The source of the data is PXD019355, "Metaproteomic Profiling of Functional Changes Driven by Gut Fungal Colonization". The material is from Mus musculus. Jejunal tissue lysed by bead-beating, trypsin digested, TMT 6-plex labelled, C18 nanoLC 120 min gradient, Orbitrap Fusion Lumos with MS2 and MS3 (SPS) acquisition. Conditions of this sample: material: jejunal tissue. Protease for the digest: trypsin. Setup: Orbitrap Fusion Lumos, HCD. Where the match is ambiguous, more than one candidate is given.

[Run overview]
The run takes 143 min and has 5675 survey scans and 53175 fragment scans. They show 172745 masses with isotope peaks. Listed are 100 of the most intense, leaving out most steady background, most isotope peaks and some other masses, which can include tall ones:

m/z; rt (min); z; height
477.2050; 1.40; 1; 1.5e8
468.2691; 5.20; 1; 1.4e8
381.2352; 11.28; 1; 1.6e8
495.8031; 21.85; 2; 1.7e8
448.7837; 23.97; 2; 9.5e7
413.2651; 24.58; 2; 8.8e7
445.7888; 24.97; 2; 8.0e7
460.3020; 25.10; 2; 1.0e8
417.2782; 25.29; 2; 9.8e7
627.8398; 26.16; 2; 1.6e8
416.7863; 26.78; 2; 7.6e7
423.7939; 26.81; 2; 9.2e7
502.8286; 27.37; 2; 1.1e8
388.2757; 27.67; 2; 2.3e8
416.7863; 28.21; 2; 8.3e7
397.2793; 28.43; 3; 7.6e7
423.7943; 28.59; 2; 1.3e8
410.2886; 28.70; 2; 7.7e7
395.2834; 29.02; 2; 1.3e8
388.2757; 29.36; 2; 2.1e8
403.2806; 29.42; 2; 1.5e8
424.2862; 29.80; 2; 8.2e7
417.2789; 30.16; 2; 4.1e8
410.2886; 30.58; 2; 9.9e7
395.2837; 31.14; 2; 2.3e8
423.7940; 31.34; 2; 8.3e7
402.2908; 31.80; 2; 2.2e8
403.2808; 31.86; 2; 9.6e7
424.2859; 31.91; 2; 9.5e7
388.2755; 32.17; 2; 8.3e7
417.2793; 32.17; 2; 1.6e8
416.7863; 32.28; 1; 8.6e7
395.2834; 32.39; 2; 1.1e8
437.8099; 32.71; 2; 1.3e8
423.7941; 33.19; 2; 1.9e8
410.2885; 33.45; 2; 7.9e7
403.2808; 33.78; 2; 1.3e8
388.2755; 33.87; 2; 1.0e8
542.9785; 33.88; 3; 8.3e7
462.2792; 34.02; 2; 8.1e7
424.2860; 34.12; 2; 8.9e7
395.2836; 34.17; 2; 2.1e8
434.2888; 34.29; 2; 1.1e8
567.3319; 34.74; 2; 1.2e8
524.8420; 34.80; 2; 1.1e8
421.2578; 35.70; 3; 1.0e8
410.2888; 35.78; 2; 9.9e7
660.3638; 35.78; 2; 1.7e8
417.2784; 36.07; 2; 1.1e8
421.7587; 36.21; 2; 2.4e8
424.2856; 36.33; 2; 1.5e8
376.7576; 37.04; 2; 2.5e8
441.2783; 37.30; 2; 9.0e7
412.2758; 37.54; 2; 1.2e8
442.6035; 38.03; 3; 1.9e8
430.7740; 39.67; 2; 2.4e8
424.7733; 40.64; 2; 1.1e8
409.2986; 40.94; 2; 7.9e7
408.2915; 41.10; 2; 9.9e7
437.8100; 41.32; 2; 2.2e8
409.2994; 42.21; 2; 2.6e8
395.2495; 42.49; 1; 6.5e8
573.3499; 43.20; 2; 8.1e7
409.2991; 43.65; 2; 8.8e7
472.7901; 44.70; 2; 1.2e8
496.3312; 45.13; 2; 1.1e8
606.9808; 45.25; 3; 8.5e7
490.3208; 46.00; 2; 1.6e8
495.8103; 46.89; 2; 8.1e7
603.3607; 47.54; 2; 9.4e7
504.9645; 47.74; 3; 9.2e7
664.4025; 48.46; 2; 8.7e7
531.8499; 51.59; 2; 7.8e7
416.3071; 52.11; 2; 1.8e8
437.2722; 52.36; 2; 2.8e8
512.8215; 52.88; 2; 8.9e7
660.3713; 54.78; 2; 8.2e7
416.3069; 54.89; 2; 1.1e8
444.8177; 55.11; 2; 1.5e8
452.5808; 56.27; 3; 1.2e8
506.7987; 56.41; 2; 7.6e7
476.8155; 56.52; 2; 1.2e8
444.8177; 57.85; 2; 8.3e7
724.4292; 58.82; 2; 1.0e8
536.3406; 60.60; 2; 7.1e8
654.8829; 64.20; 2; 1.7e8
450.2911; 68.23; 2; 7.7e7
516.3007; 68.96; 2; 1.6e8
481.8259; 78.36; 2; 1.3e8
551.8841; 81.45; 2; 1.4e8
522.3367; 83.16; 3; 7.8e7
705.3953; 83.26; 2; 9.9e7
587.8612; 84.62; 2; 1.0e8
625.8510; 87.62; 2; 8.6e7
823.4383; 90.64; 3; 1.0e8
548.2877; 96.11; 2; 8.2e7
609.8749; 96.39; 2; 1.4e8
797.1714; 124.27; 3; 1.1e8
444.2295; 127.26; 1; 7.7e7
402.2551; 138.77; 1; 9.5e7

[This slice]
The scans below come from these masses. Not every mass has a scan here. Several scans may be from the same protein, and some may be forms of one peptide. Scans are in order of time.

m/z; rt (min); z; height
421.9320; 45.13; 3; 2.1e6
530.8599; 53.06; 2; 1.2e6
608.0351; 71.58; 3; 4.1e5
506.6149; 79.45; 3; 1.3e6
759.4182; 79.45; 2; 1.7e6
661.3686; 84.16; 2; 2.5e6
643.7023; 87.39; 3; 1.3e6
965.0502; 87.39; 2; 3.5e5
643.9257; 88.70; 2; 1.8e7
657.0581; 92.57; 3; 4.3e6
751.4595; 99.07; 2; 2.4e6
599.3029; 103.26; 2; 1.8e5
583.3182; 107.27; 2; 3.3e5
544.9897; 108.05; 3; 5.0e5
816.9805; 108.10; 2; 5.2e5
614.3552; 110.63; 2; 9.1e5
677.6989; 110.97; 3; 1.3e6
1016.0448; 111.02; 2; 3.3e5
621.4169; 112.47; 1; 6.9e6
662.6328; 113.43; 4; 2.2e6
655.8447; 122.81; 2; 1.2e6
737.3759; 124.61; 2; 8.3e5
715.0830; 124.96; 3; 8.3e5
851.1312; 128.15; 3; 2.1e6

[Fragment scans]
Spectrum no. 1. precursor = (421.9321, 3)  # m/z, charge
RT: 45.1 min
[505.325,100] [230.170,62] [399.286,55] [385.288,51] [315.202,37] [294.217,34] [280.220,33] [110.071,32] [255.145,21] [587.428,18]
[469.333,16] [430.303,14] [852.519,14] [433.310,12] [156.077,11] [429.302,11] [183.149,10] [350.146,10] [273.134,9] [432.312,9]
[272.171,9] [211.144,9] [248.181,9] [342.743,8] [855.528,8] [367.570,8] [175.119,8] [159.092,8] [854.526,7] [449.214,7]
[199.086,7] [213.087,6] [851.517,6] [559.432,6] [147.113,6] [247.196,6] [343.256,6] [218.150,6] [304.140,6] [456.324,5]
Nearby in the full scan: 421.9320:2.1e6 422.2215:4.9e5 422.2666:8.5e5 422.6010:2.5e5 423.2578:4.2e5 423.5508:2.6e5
Peptide candidates:
* (+229.16)-K(+229.16)PLPDHV, fair
Protein: Small ribosomal subunit protein uS3 (Rps3, P62908), if the peptide is right
Annotated peaks: [(505.325, "b5(2+)"), (230.170, "cleaved tag"), (399.286, "b3(2+)"), (294.217, "b1(2+)"), (110.071, "imm H"), (255.145, "y2"), (587.428, "b1"), (183.149, "int PL-CO"), (350.146, "int PDH"), (211.144, "int PL"), (342.743, "b2(2+)"), (449.214, "y4-H2O"), (213.087, "int PD"), (559.432, "a1")]

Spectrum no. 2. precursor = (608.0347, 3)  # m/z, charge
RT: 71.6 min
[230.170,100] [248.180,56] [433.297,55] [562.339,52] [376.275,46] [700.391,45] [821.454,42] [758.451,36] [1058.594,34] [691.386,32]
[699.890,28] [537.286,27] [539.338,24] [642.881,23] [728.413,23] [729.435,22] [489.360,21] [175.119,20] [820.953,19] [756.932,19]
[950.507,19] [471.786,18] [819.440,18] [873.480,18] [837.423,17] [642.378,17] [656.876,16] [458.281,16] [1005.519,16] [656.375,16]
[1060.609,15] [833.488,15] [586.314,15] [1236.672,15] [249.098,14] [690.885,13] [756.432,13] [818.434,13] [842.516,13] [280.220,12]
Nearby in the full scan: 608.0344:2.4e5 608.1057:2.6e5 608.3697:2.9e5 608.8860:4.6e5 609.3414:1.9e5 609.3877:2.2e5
Peptide candidates:
* (+229.16)-K(+229.16)PEELIDYK(+229.16), speculative
Protein: Nucleoside diphosphate kinase B (Nme2, Q01768), if the peptide is right
Annotated peaks: [(230.170, "cleaved tag"), (376.275, "y1"), (539.338, "y2"), (642.881, "b7(2+) 13C"), (471.786, "b4(2+)"), (642.378, "b7(2+)")]

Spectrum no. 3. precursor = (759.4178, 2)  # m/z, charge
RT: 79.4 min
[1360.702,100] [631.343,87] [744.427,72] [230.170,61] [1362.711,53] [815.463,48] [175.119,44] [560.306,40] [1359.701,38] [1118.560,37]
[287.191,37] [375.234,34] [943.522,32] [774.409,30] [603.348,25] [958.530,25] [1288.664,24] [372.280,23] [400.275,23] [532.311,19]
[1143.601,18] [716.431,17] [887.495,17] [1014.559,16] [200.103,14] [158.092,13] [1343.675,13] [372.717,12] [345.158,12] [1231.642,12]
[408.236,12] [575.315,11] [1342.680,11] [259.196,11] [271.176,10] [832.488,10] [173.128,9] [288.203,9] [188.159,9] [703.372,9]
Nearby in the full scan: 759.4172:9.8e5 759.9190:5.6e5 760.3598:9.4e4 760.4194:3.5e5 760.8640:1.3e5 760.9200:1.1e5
Peptide candidates:
* (+229.16)-GLC(+57.02)AIAQAESLR, firm
Protein: Small ribosomal subunit protein uS3 (Rps3, P62908)
Annotated peaks: [(631.343, "b4"), (744.427, "b5"), (230.170, "cleaved tag"), (815.463, "b6"), (175.119, "y1"), (560.306, "b3"), (1118.560, "y10"), (287.191, "b1"), (375.234, "y3"), (943.522, "b7"), (774.409, "y7"), (603.348, "a4"), (958.530, "y9"), (372.280, "a2"), (400.275, "b2"), (532.311, "a3"), (1143.601, "b9"), (716.431, "a5"), (887.495, "y8"), (1014.559, "b8"), (200.103, "int AQ"), (158.092, "y1-NH3"), (345.158, "int LC(+57.02)A"), (1231.642, "y11"), (575.315, "y5"), (259.196, "a1"), (271.176, "y2-NH3"), (288.203, "y2"), (703.372, "y6")]

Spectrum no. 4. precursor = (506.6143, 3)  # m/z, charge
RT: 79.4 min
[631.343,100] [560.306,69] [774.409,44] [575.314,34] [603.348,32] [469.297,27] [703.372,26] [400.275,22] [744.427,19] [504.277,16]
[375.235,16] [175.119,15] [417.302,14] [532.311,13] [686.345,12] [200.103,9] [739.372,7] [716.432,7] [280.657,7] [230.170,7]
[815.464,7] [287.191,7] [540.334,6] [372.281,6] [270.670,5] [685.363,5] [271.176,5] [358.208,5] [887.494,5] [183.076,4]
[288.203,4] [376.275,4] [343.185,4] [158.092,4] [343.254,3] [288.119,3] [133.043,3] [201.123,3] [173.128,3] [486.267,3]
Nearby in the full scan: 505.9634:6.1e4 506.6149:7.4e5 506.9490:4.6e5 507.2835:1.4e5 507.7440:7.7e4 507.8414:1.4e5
Same neutral mass as scan 3, at another charge and at about the same time. Shared peaks include that scan's b6, y1, y2, y3, y5, y6, y7 and y8.
Peptide candidates:
* (+229.16)-GLC(+57.02)AIAQAESLR, firm
Protein: Small ribosomal subunit protein uS3 (Rps3, P62908)
Annotated peaks: [(631.343, "b4"), (560.306, "b3"), (774.409, "y7"), (575.314, "y5"), (603.348, "a4"), (703.372, "y6"), (400.275, "b2"), (744.427, "b5"), (504.277, "y4"), (375.235, "y3"), (175.119, "y1"), (532.311, "a3"), (686.345, "y6-NH3"), (200.103, "int AQ"), (716.432, "a5"), (230.170, "cleaved tag"), (815.464, "b6"), (287.191, "b1"), (372.281, "a2"), (685.363, "y6-H2O"), (271.176, "y2-NH3"), (358.208, "y3-NH3"), (887.494, "y8"), (288.203, "y2"), (343.185, "y6-H2O(2+)"), (158.092, "y1-NH3"), (288.119, "int AES"), (133.043, "imm C(cam)"), (201.123, "int SL"), (173.128, "int SL-CO"), (486.267, "y4-H2O")]

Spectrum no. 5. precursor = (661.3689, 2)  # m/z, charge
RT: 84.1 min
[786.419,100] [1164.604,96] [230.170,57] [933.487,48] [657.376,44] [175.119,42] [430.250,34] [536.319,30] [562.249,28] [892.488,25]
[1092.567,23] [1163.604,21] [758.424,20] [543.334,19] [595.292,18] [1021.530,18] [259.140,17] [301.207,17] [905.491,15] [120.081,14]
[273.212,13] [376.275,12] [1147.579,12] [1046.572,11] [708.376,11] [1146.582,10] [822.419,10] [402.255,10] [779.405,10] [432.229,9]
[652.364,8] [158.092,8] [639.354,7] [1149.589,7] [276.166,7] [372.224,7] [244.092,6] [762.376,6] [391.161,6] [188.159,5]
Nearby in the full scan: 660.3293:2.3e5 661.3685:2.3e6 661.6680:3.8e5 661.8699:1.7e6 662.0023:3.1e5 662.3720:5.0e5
Peptide candidates:
* (+229.16)-AELNEFLTR, firm
Protein: Small ribosomal subunit protein uS3 (Rps3, P62908)
Annotated peaks: [(786.419, "b5"), (230.170, "cleaved tag"), (933.487, "b6"), (657.376, "b4"), (175.119, "y1"), (430.250, "b2"), (536.319, "y4"), (892.488, "y7"), (758.424, "a5"), (543.334, "b3"), (1021.530, "y8"), (259.140, "y2-NH3"), (301.207, "b1"), (905.491, "a6"), (120.081, "imm F"), (273.212, "a1"), (1046.572, "b7"), (402.255, "a2"), (779.405, "y6"), (652.364, "parent-H2O(2+)"), (158.092, "y1-NH3"), (276.166, "y2"), (372.224, "y3-NH3"), (244.092, "int NE"), (762.376, "y6-NH3"), (391.161, "int NEF")]

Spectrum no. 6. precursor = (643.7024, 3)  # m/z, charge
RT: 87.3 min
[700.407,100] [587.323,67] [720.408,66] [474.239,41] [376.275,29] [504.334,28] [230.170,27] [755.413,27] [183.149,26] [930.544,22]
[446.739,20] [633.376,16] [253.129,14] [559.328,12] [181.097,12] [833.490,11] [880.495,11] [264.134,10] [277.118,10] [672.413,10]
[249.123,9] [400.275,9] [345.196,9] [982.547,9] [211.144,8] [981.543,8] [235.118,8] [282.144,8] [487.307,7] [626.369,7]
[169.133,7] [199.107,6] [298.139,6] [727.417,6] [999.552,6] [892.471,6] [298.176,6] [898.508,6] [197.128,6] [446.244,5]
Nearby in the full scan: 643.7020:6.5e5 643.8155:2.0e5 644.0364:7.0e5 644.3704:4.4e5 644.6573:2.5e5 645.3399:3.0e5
Peptide candidates:
* (+229.16)-DEILPTTPISEQK(+229.16), firm
Protein: Small ribosomal subunit protein uS3 (Rps3, P62908)
Annotated peaks: [(700.407, "b4"), (587.323, "b3"), (720.408, "y4"), (474.239, "b2"), (376.275, "y1"), (504.334, "y2"), (230.170, "cleaved tag"), (183.149, "int LP-CO"), (930.544, "y6"), (633.376, "y3"), (559.328, "a3"), (181.097, "int PT-H2O"), (833.490, "y5"), (880.495, "b6-H2O"), (672.413, "a4"), (345.196, "b1"), (982.547, "b7-H2O 13C"), (211.144, "int LP"), (981.543, "b7-H2O"), (487.307, "y2-NH3"), (199.107, "int PT"), (999.552, "b7"), (298.176, "int PIS"), (898.508, "b6"), (446.244, "a2")]

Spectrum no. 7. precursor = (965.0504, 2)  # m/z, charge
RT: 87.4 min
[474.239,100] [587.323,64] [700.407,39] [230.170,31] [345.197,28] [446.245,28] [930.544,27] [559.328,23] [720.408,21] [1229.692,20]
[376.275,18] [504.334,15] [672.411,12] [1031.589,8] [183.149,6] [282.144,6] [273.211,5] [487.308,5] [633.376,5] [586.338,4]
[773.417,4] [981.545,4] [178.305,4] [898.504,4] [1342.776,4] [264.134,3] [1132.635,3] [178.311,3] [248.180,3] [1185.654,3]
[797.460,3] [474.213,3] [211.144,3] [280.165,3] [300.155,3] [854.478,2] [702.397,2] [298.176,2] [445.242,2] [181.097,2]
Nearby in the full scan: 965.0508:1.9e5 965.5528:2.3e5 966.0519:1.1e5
The same neutral mass as scan 6, in a different charge state and at about the same time. Shared peaks include scan 6's b3, b4, b6, y1, y2, y3, y4 and y6.
Peptide candidates:
* (+229.16)-DEILPTTPISEQK(+229.16), firm
Protein: Small ribosomal subunit protein uS3 (Rps3, P62908)
Annotated peaks: [(474.239, "b2"), (587.323, "b3"), (700.407, "b4"), (230.170, "cleaved tag"), (345.197, "b1"), (446.245, "a2"), (930.544, "y6"), (559.328, "a3"), (720.408, "y4"), (1229.692, "y9"), (376.275, "y1"), (504.334, "y2"), (672.411, "a4"), (1031.589, "y7"), (183.149, "int LP-CO"), (282.144, "int PTT-H2O"), (487.308, "y2-NH3"), (633.376, "y3"), (981.545, "b7-H2O"), (898.504, "b6"), (1342.776, "y10"), (1132.635, "y8"), (797.460, "b5"), (211.144, "int LP"), (280.165, "int PIS-H2O"), (300.155, "int PTT"), (702.397, "y4-H2O"), (298.176, "int PIS")]

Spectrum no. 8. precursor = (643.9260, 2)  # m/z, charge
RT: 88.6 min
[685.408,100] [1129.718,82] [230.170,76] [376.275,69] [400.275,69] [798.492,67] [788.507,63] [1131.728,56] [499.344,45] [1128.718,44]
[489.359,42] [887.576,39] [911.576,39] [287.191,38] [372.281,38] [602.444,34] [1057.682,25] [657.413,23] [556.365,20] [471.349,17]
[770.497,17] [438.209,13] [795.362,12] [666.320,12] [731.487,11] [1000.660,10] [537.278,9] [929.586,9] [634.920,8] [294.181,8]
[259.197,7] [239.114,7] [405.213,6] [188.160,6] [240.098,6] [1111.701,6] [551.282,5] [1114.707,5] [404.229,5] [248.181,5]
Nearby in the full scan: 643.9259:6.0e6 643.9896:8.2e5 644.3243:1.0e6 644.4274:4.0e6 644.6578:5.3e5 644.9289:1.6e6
Peptide candidates:
* (+229.16)-GLVGEIIK(+229.16), firm
Protein: Nucleoside diphosphate kinase B (Nme2, Q01768) (or a close relative)
Annotated peaks: [(685.408, "b5"), (230.170, "cleaved tag"), (376.275, "y1"), (400.275, "b2"), (798.492, "b6"), (788.507, "y5"), (499.344, "b3"), (489.359, "y2"), (887.576, "y6"), (911.576, "b7"), (287.191, "b1"), (372.281, "a2"), (602.444, "y3"), (657.413, "a5"), (556.365, "b4"), (471.349, "a3"), (770.497, "y5-H2O"), (731.487, "y4"), (1000.660, "y7"), (634.920, "parent-H2O(2+)"), (259.197, "a1")]

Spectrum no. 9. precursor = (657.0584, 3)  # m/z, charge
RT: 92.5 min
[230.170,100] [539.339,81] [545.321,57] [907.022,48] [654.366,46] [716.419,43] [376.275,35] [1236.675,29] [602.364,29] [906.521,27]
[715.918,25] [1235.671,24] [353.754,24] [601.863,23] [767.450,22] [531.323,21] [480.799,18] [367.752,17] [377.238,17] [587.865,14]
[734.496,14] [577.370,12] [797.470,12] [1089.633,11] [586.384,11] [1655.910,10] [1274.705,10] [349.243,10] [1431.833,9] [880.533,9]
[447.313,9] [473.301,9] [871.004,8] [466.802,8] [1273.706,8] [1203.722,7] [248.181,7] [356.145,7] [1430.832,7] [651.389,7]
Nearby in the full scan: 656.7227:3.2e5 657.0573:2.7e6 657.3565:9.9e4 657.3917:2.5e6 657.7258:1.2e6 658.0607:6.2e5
Peptide candidates:
* (+229.16)-FK(+229.16)PEELIDYK(+229.16), firm
Protein: Nucleoside diphosphate kinase B (Nme2, Q01768)
Annotated peaks: [(230.170, "cleaved tag"), (539.339, "y2"), (545.321, "b5(2+)"), (654.366, "y3"), (716.419, "b8(2+) 13C"), (376.275, "y1"), (1236.675, "y8 13C"), (602.364, "b6(2+) 13C"), (715.918, "b8(2+)"), (1235.671, "y8"), (601.863, "b6(2+)"), (767.450, "y4"), (480.799, "b4(2+)"), (367.752, "b2(2+)"), (377.238, "b1"), (734.496, "b2"), (1089.633, "b5"), (349.243, "a1"), (1431.833, "b8 13C"), (880.533, "y5"), (356.145, "int PEE"), (1430.832, "b8"), (651.389, "parent-NH3(3+)")]

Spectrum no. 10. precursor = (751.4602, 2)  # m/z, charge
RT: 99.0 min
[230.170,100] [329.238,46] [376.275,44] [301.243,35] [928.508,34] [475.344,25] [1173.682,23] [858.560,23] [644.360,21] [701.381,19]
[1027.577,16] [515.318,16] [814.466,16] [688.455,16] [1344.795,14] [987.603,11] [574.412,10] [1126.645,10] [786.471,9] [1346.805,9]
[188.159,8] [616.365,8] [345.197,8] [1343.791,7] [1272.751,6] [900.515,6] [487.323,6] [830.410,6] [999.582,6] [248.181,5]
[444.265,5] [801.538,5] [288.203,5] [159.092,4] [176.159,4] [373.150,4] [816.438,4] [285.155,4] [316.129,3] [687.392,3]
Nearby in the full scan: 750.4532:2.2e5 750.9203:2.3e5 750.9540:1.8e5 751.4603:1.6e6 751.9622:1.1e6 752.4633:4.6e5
Peptide candidates:
* (+229.16)-VWEGLNVVK(+229.16), firm
Protein: Nucleoside diphosphate kinase B (Nme2, Q01768) (or a close relative)
Annotated peaks: [(230.170, "cleaved tag"), (329.238, "b1"), (376.275, "y1"), (301.243, "a1"), (928.508, "b6"), (475.344, "y2"), (1173.682, "y8"), (858.560, "y6"), (644.360, "b3"), (701.381, "b4"), (1027.577, "b7"), (515.318, "b2"), (814.466, "b5"), (688.455, "y4"), (987.603, "y7"), (574.412, "y3"), (1126.645, "b8"), (786.471, "a5"), (616.365, "a3"), (900.515, "a6"), (487.323, "a2"), (999.582, "a7"), (801.538, "y5"), (159.092, "imm W"), (373.150, "int WEG"), (285.155, "int GLN"), (316.129, "int WE")]

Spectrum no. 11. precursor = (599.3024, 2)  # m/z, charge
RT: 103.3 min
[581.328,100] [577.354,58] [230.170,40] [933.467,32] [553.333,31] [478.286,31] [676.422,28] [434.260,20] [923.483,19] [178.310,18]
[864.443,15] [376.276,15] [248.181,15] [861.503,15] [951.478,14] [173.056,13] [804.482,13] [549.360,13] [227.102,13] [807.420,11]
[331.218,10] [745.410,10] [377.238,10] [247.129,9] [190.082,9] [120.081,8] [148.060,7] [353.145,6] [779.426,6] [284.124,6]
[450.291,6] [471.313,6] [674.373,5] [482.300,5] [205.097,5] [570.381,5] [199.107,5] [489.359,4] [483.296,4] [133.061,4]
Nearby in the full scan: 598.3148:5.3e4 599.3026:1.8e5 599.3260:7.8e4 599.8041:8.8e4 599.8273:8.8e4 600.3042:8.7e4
Peptide candidates:
* (+229.16)-FGFPEGSVE, firm
Protein: Small ribosomal subunit protein uS3 (Rps3, P62908)
Annotated peaks: [(581.328, "b3"), (230.170, "cleaved tag"), (933.467, "b7-H2O"), (553.333, "a3"), (434.260, "b2"), (923.483, "a7"), (864.443, "b6"), (951.478, "b7"), (227.102, "int PE"), (807.420, "b5"), (377.238, "b1"), (247.129, "y2"), (120.081, "imm F"), (148.060, "y1"), (779.426, "a5"), (284.124, "int PEG"), (205.097, "int GF"), (199.107, "int PE-CO")]

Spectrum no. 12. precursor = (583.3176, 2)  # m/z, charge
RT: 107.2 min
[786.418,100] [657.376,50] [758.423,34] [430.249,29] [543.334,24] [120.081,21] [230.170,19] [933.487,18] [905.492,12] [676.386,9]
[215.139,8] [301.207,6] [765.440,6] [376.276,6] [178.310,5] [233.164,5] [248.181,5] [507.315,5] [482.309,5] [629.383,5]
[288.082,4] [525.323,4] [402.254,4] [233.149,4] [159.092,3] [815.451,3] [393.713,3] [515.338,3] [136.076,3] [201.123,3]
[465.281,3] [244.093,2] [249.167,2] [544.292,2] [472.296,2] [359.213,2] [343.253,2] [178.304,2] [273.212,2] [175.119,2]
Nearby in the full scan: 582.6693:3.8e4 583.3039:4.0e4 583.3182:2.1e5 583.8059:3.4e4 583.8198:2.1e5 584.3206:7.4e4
Relative to scan 5, this peptide measures about 156.10 Da lighter. The peaks in common include scan 5's b1, b2, b3, b4, b5 and b6.
Peptide candidates:
* (+229.16)-AELNEFLT, firm
Protein: Small ribosomal subunit protein uS3 (Rps3, P62908)
Annotated peaks: [(786.418, "b5"), (657.376, "b4"), (758.423, "a5"), (430.249, "b2"), (543.334, "b3"), (120.081, "imm F"), (230.170, "cleaved tag"), (933.487, "b6"), (905.492, "a6"), (215.139, "y2-H2O"), (301.207, "b1"), (629.383, "a4"), (525.323, "b3-H2O"), (402.254, "a2"), (233.149, "y2"), (515.338, "a3"), (244.093, "int NE"), (273.212, "a1")]

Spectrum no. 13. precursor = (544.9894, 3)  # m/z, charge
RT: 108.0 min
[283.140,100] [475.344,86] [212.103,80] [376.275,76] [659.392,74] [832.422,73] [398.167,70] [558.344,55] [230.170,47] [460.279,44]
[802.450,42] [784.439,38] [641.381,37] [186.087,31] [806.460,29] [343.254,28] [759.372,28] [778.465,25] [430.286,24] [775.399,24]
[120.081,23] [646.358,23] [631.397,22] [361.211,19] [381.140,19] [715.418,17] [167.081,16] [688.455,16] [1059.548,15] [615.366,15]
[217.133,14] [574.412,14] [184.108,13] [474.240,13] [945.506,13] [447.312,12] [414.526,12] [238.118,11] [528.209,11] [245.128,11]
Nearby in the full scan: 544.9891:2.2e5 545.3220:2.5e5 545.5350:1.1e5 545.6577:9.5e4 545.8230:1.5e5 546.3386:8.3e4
Against scan 10, the neutral mass is about 131.04 Da heavier. Shared peaks include scan 10's y1, y2, y3 and y4. Moved by the same mass: that scan's b1 to 460.279 (b2 here), b2 to 646.358 (b3 here), b3 to 775.399 (b4 here), b4 to 832.422 (b5 here), b5 to 945.506 (b6 here).
Peptide candidates:
* (+229.16)-MVWEGLNVVK(+229.16), firm
Protein: Nucleoside diphosphate kinase B (Nme2, Q01768) (or a close relative)
Annotated peaks: [(475.344, "y2"), (376.275, "y1"), (832.422, "b5"), (230.170, "cleaved tag"), (460.279, "b2"), (775.399, "b4"), (646.358, "b3"), (361.211, "b1"), (688.455, "y4"), (1059.548, "b7"), (574.412, "y3"), (945.506, "b6")]

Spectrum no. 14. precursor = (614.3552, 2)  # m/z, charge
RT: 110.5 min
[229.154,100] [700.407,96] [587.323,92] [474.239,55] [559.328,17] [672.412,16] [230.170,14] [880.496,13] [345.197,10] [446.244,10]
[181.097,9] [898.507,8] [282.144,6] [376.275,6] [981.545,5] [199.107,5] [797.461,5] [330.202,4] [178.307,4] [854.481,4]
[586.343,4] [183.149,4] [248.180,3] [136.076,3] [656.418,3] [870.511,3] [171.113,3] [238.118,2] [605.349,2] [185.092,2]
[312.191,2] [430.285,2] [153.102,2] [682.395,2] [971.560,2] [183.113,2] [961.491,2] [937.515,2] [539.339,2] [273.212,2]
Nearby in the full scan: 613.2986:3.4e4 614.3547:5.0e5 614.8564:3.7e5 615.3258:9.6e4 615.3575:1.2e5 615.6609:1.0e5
Against scan 6, this peptide measures about 701.39 Da lighter. Recurring here: scan 6's b1, b2, b3, b4 and b6. Shifted by that mass: that scan's y6 to 229.154 (y2 here).
Peptide candidates:
* (+229.16)-DEILPTTPI, firm
Protein: Small ribosomal subunit protein uS3 (Rps3, P62908)
Annotated peaks: [(229.154, "y2"), (700.407, "b4"), (587.323, "b3"), (474.239, "b2"), (559.328, "a3"), (672.412, "a4"), (230.170, "cleaved tag"), (880.496, "b6-H2O"), (345.197, "b1"), (446.244, "a2"), (181.097, "int PT-H2O"), (898.507, "b6"), (981.545, "b7-H2O"), (199.107, "int PT"), (797.461, "b5"), (330.202, "y3"), (870.511, "a6"), (171.113, "int PT-CO"), (605.349, "parent-H2O(2+)"), (312.191, "y3-H2O"), (682.395, "b4-H2O")]

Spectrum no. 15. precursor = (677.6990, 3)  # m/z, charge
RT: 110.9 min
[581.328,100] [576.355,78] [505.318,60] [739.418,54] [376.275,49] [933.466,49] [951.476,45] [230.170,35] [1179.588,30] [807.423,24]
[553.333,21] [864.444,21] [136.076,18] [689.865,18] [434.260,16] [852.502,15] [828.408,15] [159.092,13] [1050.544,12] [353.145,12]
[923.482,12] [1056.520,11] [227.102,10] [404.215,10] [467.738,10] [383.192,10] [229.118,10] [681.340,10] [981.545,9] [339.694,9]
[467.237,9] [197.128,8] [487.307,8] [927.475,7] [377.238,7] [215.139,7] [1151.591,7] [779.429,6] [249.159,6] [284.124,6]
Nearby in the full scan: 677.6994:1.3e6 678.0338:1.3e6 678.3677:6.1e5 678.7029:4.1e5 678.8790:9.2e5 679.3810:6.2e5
Relative to scan 11, the neutral mass is about 833.48 Da heavier. The peaks in common include that scan's b1, b2, b3, b5, b6 and b7. Shifted by that mass: scan 11's y1 to 981.545 (y6 here).
Peptide candidates:
* (+229.16)-FGFPEGSVELYAEK(+229.16), firm
Protein: Small ribosomal subunit protein uS3 (Rps3, P62908)
Annotated peaks: [(581.328, "b3"), (576.355, "y3"), (505.318, "y2"), (739.418, "y4"), (376.275, "y1"), (933.466, "b7-H2O"), (951.476, "b7"), (230.170, "cleaved tag"), (1179.588, "b9"), (807.423, "b5"), (553.333, "a3"), (864.444, "b6"), (136.076, "imm Y"), (434.260, "b2"), (852.502, "y5"), (1050.544, "b8"), (923.482, "a7"), (227.102, "int PE"), (229.118, "int VE"), (981.545, "y6"), (487.307, "y2-H2O"), (377.238, "b1"), (1151.591, "a9"), (779.429, "a5"), (284.124, "int PEG")]

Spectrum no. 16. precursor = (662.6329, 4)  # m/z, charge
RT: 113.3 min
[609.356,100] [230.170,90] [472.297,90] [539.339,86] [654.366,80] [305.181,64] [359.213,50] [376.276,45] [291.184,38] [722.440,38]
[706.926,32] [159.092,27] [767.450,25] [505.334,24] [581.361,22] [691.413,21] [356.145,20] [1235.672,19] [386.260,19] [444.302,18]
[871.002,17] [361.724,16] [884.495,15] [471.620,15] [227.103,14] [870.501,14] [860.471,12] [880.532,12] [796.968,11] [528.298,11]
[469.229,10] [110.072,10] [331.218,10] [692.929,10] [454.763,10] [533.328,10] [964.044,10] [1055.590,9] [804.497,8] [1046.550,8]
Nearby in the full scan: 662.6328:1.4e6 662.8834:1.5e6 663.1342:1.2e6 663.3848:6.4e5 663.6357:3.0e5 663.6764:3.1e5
Relative to scan 9, this peptide measures about 678.35 Da heavier. Shared peaks include that scan's y1, y2, y3, y4, y5 and y8. Shifted by that mass, divided by the ion's charge: that scan's b1 to 1055.590 (b6 here), b2(2+) to 706.926 (b7(2+) here), b5(2+) to 884.495 (b10(2+) here).
Peptide candidates:
* (+229.16)-EIHLWFK(+229.16)PEELIDYK(+229.16), firm
Protein: Nucleoside diphosphate kinase B (Nme2, Q01768)
Annotated peaks: [(609.356, "b3"), (230.170, "cleaved tag"), (472.297, "b2"), (539.339, "y2"), (654.366, "y3"), (305.181, "b3(2+)"), (359.213, "b1"), (376.276, "y1"), (722.440, "b4"), (706.926, "b7(2+)"), (159.092, "imm W"), (767.450, "y4"), (505.334, "int FK(+229.16)"), (581.361, "a3"), (691.413, "int WFK(+229.16)"), (356.145, "int PEE"), (1235.672, "y8"), (444.302, "a2"), (871.002, "y10(2+) 13C"), (361.724, "b4(2+)"), (884.495, "b10(2+)"), (471.620, "b7(3+)"), (227.103, "int PE"), (870.501, "y10(2+)"), (880.532, "y5"), (796.968, "y9(2+)"), (528.298, "b6(2+)"), (469.229, "int PEEL"), (110.072, "imm H"), (331.218, "a1"), (454.763, "b5(2+)"), (1055.590, "b6"), (804.497, "int LWFK(+229.16)")]

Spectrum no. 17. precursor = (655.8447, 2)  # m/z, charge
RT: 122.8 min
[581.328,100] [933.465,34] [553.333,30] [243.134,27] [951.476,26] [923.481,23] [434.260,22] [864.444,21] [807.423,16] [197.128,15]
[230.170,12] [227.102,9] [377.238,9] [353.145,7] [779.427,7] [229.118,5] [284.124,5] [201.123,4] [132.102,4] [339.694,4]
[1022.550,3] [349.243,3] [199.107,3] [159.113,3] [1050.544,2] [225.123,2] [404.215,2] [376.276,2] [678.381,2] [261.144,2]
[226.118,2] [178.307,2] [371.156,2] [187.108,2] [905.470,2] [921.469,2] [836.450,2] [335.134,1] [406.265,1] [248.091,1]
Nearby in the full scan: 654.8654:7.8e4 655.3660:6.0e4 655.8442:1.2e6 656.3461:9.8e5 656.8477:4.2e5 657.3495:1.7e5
Compared with scan 11, the neutral mass is about 113.08 Da heavier. Recurring here: scan 11's b1, b2, b3, b5, b6 and b7. Moved by the same mass: scan 11's y1 to 261.144 (y2 here).
Peptide candidates:
* (+229.16)-FGFPEGSVEL, firm
Protein: Small ribosomal subunit protein uS3 (Rps3, P62908)
Annotated peaks: [(581.328, "b3"), (933.465, "b7-H2O"), (553.333, "a3"), (243.134, "y2-H2O"), (951.476, "b7"), (923.481, "a7"), (434.260, "b2"), (864.444, "b6"), (807.423, "b5"), (230.170, "cleaved tag"), (227.102, "int PE"), (377.238, "b1"), (779.427, "a5"), (229.118, "int VE"), (284.124, "int PEG"), (201.123, "int VE-CO"), (132.102, "y1"), (1022.550, "a8"), (349.243, "a1"), (199.107, "int PE-CO"), (159.113, "int SV-CO"), (1050.544, "b8"), (678.381, "b4"), (261.144, "y2"), (371.156, "int PEGS"), (187.108, "int SV"), (836.450, "a6"), (406.265, "a2")]

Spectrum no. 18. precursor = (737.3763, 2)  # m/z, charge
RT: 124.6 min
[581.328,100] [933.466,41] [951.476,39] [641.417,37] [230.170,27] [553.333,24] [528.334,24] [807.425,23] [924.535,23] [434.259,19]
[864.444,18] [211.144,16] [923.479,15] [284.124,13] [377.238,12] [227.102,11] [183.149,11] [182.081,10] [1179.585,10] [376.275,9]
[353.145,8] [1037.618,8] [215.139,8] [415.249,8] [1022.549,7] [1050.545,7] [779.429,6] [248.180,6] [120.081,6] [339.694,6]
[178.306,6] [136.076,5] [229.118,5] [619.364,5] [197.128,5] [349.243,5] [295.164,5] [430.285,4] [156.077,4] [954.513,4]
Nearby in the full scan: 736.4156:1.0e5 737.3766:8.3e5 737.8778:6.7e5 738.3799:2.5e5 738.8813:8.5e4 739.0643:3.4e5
Relative to scan 17, the neutral mass is about 163.06 Da heavier. Recurring here: scan 17's b1, b2, b3, b5, b6, b7 and b8. Shifted by that mass: scan 17's y1 to 295.164 (y2 here).
Peptide candidates:
* (+229.16)-FGFPEGSVELY, firm
Protein: Small ribosomal subunit protein uS3 (Rps3, P62908)
Annotated peaks: [(581.328, "b3"), (933.466, "b7-H2O"), (951.476, "b7"), (230.170, "cleaved tag"), (553.333, "a3"), (807.425, "b5"), (434.259, "b2"), (864.444, "b6"), (923.479, "a7"), (284.124, "int PEG"), (377.238, "b1"), (227.102, "int PE"), (182.081, "y1"), (1179.585, "b9"), (1022.549, "a8"), (1050.545, "b8"), (779.429, "a5"), (120.081, "imm F"), (136.076, "imm Y"), (229.118, "int VE"), (349.243, "a1"), (295.164, "y2")]

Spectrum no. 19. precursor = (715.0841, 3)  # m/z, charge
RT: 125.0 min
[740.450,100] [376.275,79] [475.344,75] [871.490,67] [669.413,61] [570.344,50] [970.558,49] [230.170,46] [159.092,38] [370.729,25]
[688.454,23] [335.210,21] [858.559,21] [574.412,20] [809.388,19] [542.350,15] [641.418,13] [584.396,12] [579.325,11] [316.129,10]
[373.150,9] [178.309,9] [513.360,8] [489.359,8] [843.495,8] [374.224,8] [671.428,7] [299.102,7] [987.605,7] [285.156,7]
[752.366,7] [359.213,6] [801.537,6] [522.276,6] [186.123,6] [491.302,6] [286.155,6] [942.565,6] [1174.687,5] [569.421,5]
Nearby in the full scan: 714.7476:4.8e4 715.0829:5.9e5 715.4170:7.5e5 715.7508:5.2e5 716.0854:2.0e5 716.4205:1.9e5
Compared with scan 13, the neutral mass is about 510.28 Da heavier. Recurring here: that scan's y1, y2, y3 and y4. Moved by the same mass: scan 13's b1 to 871.490 (b7 here), b2 to 970.558 (b8 here).
Peptide candidates:
* (+229.16)-SGPVVAMVWEGLNVVK(+229.16), firm
Protein: Nucleoside diphosphate kinase B (Nme2, Q01768) (or a close relative)
Annotated peaks: [(740.450, "b6"), (376.275, "y1"), (475.344, "y2"), (871.490, "b7"), (669.413, "b5"), (570.344, "b4"), (970.558, "b8"), (230.170, "cleaved tag"), (159.092, "imm W"), (688.454, "y4"), (858.559, "y6"), (574.412, "y3"), (542.350, "a4"), (641.418, "a5"), (316.129, "int WE"), (373.150, "int WEG"), (843.495, "a7"), (374.224, "b2"), (671.428, "y4-NH3"), (987.605, "y7"), (285.156, "int GLN"), (801.537, "y5"), (286.155, "int VW"), (942.565, "a8")]

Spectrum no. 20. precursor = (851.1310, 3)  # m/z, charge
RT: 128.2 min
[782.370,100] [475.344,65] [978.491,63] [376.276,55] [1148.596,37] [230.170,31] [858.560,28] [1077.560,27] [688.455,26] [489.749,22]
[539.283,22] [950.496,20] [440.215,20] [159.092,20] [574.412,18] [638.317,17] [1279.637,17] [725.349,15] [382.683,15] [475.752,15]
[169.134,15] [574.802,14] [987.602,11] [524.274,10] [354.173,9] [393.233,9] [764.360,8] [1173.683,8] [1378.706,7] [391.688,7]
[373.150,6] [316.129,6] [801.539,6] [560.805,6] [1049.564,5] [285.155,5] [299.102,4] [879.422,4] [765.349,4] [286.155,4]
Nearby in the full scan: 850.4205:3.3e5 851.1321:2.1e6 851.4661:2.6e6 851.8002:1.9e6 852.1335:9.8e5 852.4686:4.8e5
Compared with scan 19, the neutral mass is about 408.14 Da heavier. Shared peaks include that scan's y1, y2, y3, y4, y5, y6 and y7. Moved by the same mass: that scan's b2 to 782.370 (b5 here), b4 to 978.491 (b7 here), b5 to 1077.560 (b8 here), b6 to 1148.596 (b9 here), b7 to 1279.637 (b10 here).
Peptide candidates:
* (+229.16)-YMNSGPVVAMVWEGLNVVK(+229.16), firm
Protein: Nucleoside diphosphate kinase B (Nme2, Q01768)
Annotated peaks: [(782.370, "b5"), (475.344, "y2"), (978.491, "b7"), (376.276, "y1"), (1148.596, "b9"), (230.170, "cleaved tag"), (858.560, "y6"), (1077.560, "b8"), (688.455, "y4"), (950.496, "a7"), (159.092, "imm W"), (574.412, "y3"), (638.317, "b3"), (1279.637, "b10"), (725.349, "b4"), (987.602, "y7"), (524.274, "b2"), (393.233, "b1"), (764.360, "b5-H2O"), (1173.683, "y8"), (1378.706, "b11"), (373.150, "int WEG"), (316.129, "int WE"), (801.539, "y5"), (1049.564, "a8"), (285.155, "int GLN"), (879.422, "b6"), (765.349, "b5-NH3"), (286.155, "int VW")]

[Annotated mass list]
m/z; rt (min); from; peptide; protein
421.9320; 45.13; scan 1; (+229.16)-K(+229.16)PLPDHV (uncertain); Rps3, if the peptide is right
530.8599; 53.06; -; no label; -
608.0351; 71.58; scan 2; (+229.16)-K(+229.16)PEELIDYK(+229.16) (only a guess); Nme2, if the peptide is right
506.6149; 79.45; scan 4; (+229.16)-GLC(+57.02)AIAQAESLR; Rps3
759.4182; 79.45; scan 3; (+229.16)-GLC(+57.02)AIAQAESLR; Rps3
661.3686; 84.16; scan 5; (+229.16)-AELNEFLTR; Rps3
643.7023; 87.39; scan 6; (+229.16)-DEILPTTPISEQK(+229.16); Rps3
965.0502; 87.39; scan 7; (+229.16)-DEILPTTPISEQK(+229.16); Rps3
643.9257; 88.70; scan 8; (+229.16)-GLVGEIIK(+229.16); Nme2 (or a close relative)
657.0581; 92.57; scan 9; (+229.16)-FK(+229.16)PEELIDYK(+229.16); Nme2
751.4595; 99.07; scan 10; (+229.16)-VWEGLNVVK(+229.16); Nme2 (or a close relative)
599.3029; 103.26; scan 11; (+229.16)-FGFPEGSVE; Rps3
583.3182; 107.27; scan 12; (+229.16)-AELNEFLT; Rps3
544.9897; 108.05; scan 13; (+229.16)-MVWEGLNVVK(+229.16); Nme2 (or a close relative)
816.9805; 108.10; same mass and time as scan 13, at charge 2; (+229.16)-MVWEGLNVVK(+229.16); Nme2 (or a close relative)
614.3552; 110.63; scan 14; (+229.16)-DEILPTTPI; Rps3
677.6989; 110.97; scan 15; (+229.16)-FGFPEGSVELYAEK(+229.16); Rps3
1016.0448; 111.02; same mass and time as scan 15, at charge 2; (+229.16)-FGFPEGSVELYAEK(+229.16); Rps3
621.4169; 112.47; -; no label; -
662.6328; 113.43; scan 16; (+229.16)-EIHLWFK(+229.16)PEELIDYK(+229.16); Nme2
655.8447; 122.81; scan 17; (+229.16)-FGFPEGSVEL; Rps3
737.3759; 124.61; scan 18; (+229.16)-FGFPEGSVELY; Rps3
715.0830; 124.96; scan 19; (+229.16)-SGPVVAMVWEGLNVVK(+229.16); Nme2 (or a close relative)
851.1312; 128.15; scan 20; (+229.16)-YMNSGPVVAMVWEGLNVVK(+229.16); Nme2

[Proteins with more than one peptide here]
- Scans 3, 4, 5, 6, 7, 11, 12, 14, 15, 17 and 18: 9 peptides of Small ribosomal subunit protein uS3 (Rps3, P62908). These scans cover residues 19-27, 77-90, 95-106 and 215-227 of its 243 residues. Scan 1 may belong here too.
- Scans 8, 9, 10, 13, 16, 19 and 20: 7 peptides of Nucleoside diphosphate kinase B (Nme2, Q01768). These scans cover residues 19-26, 67-85 and 129-143 of its 152 residues. 4 of the peptides could also come from a close relative. Scan 2 may belong here too.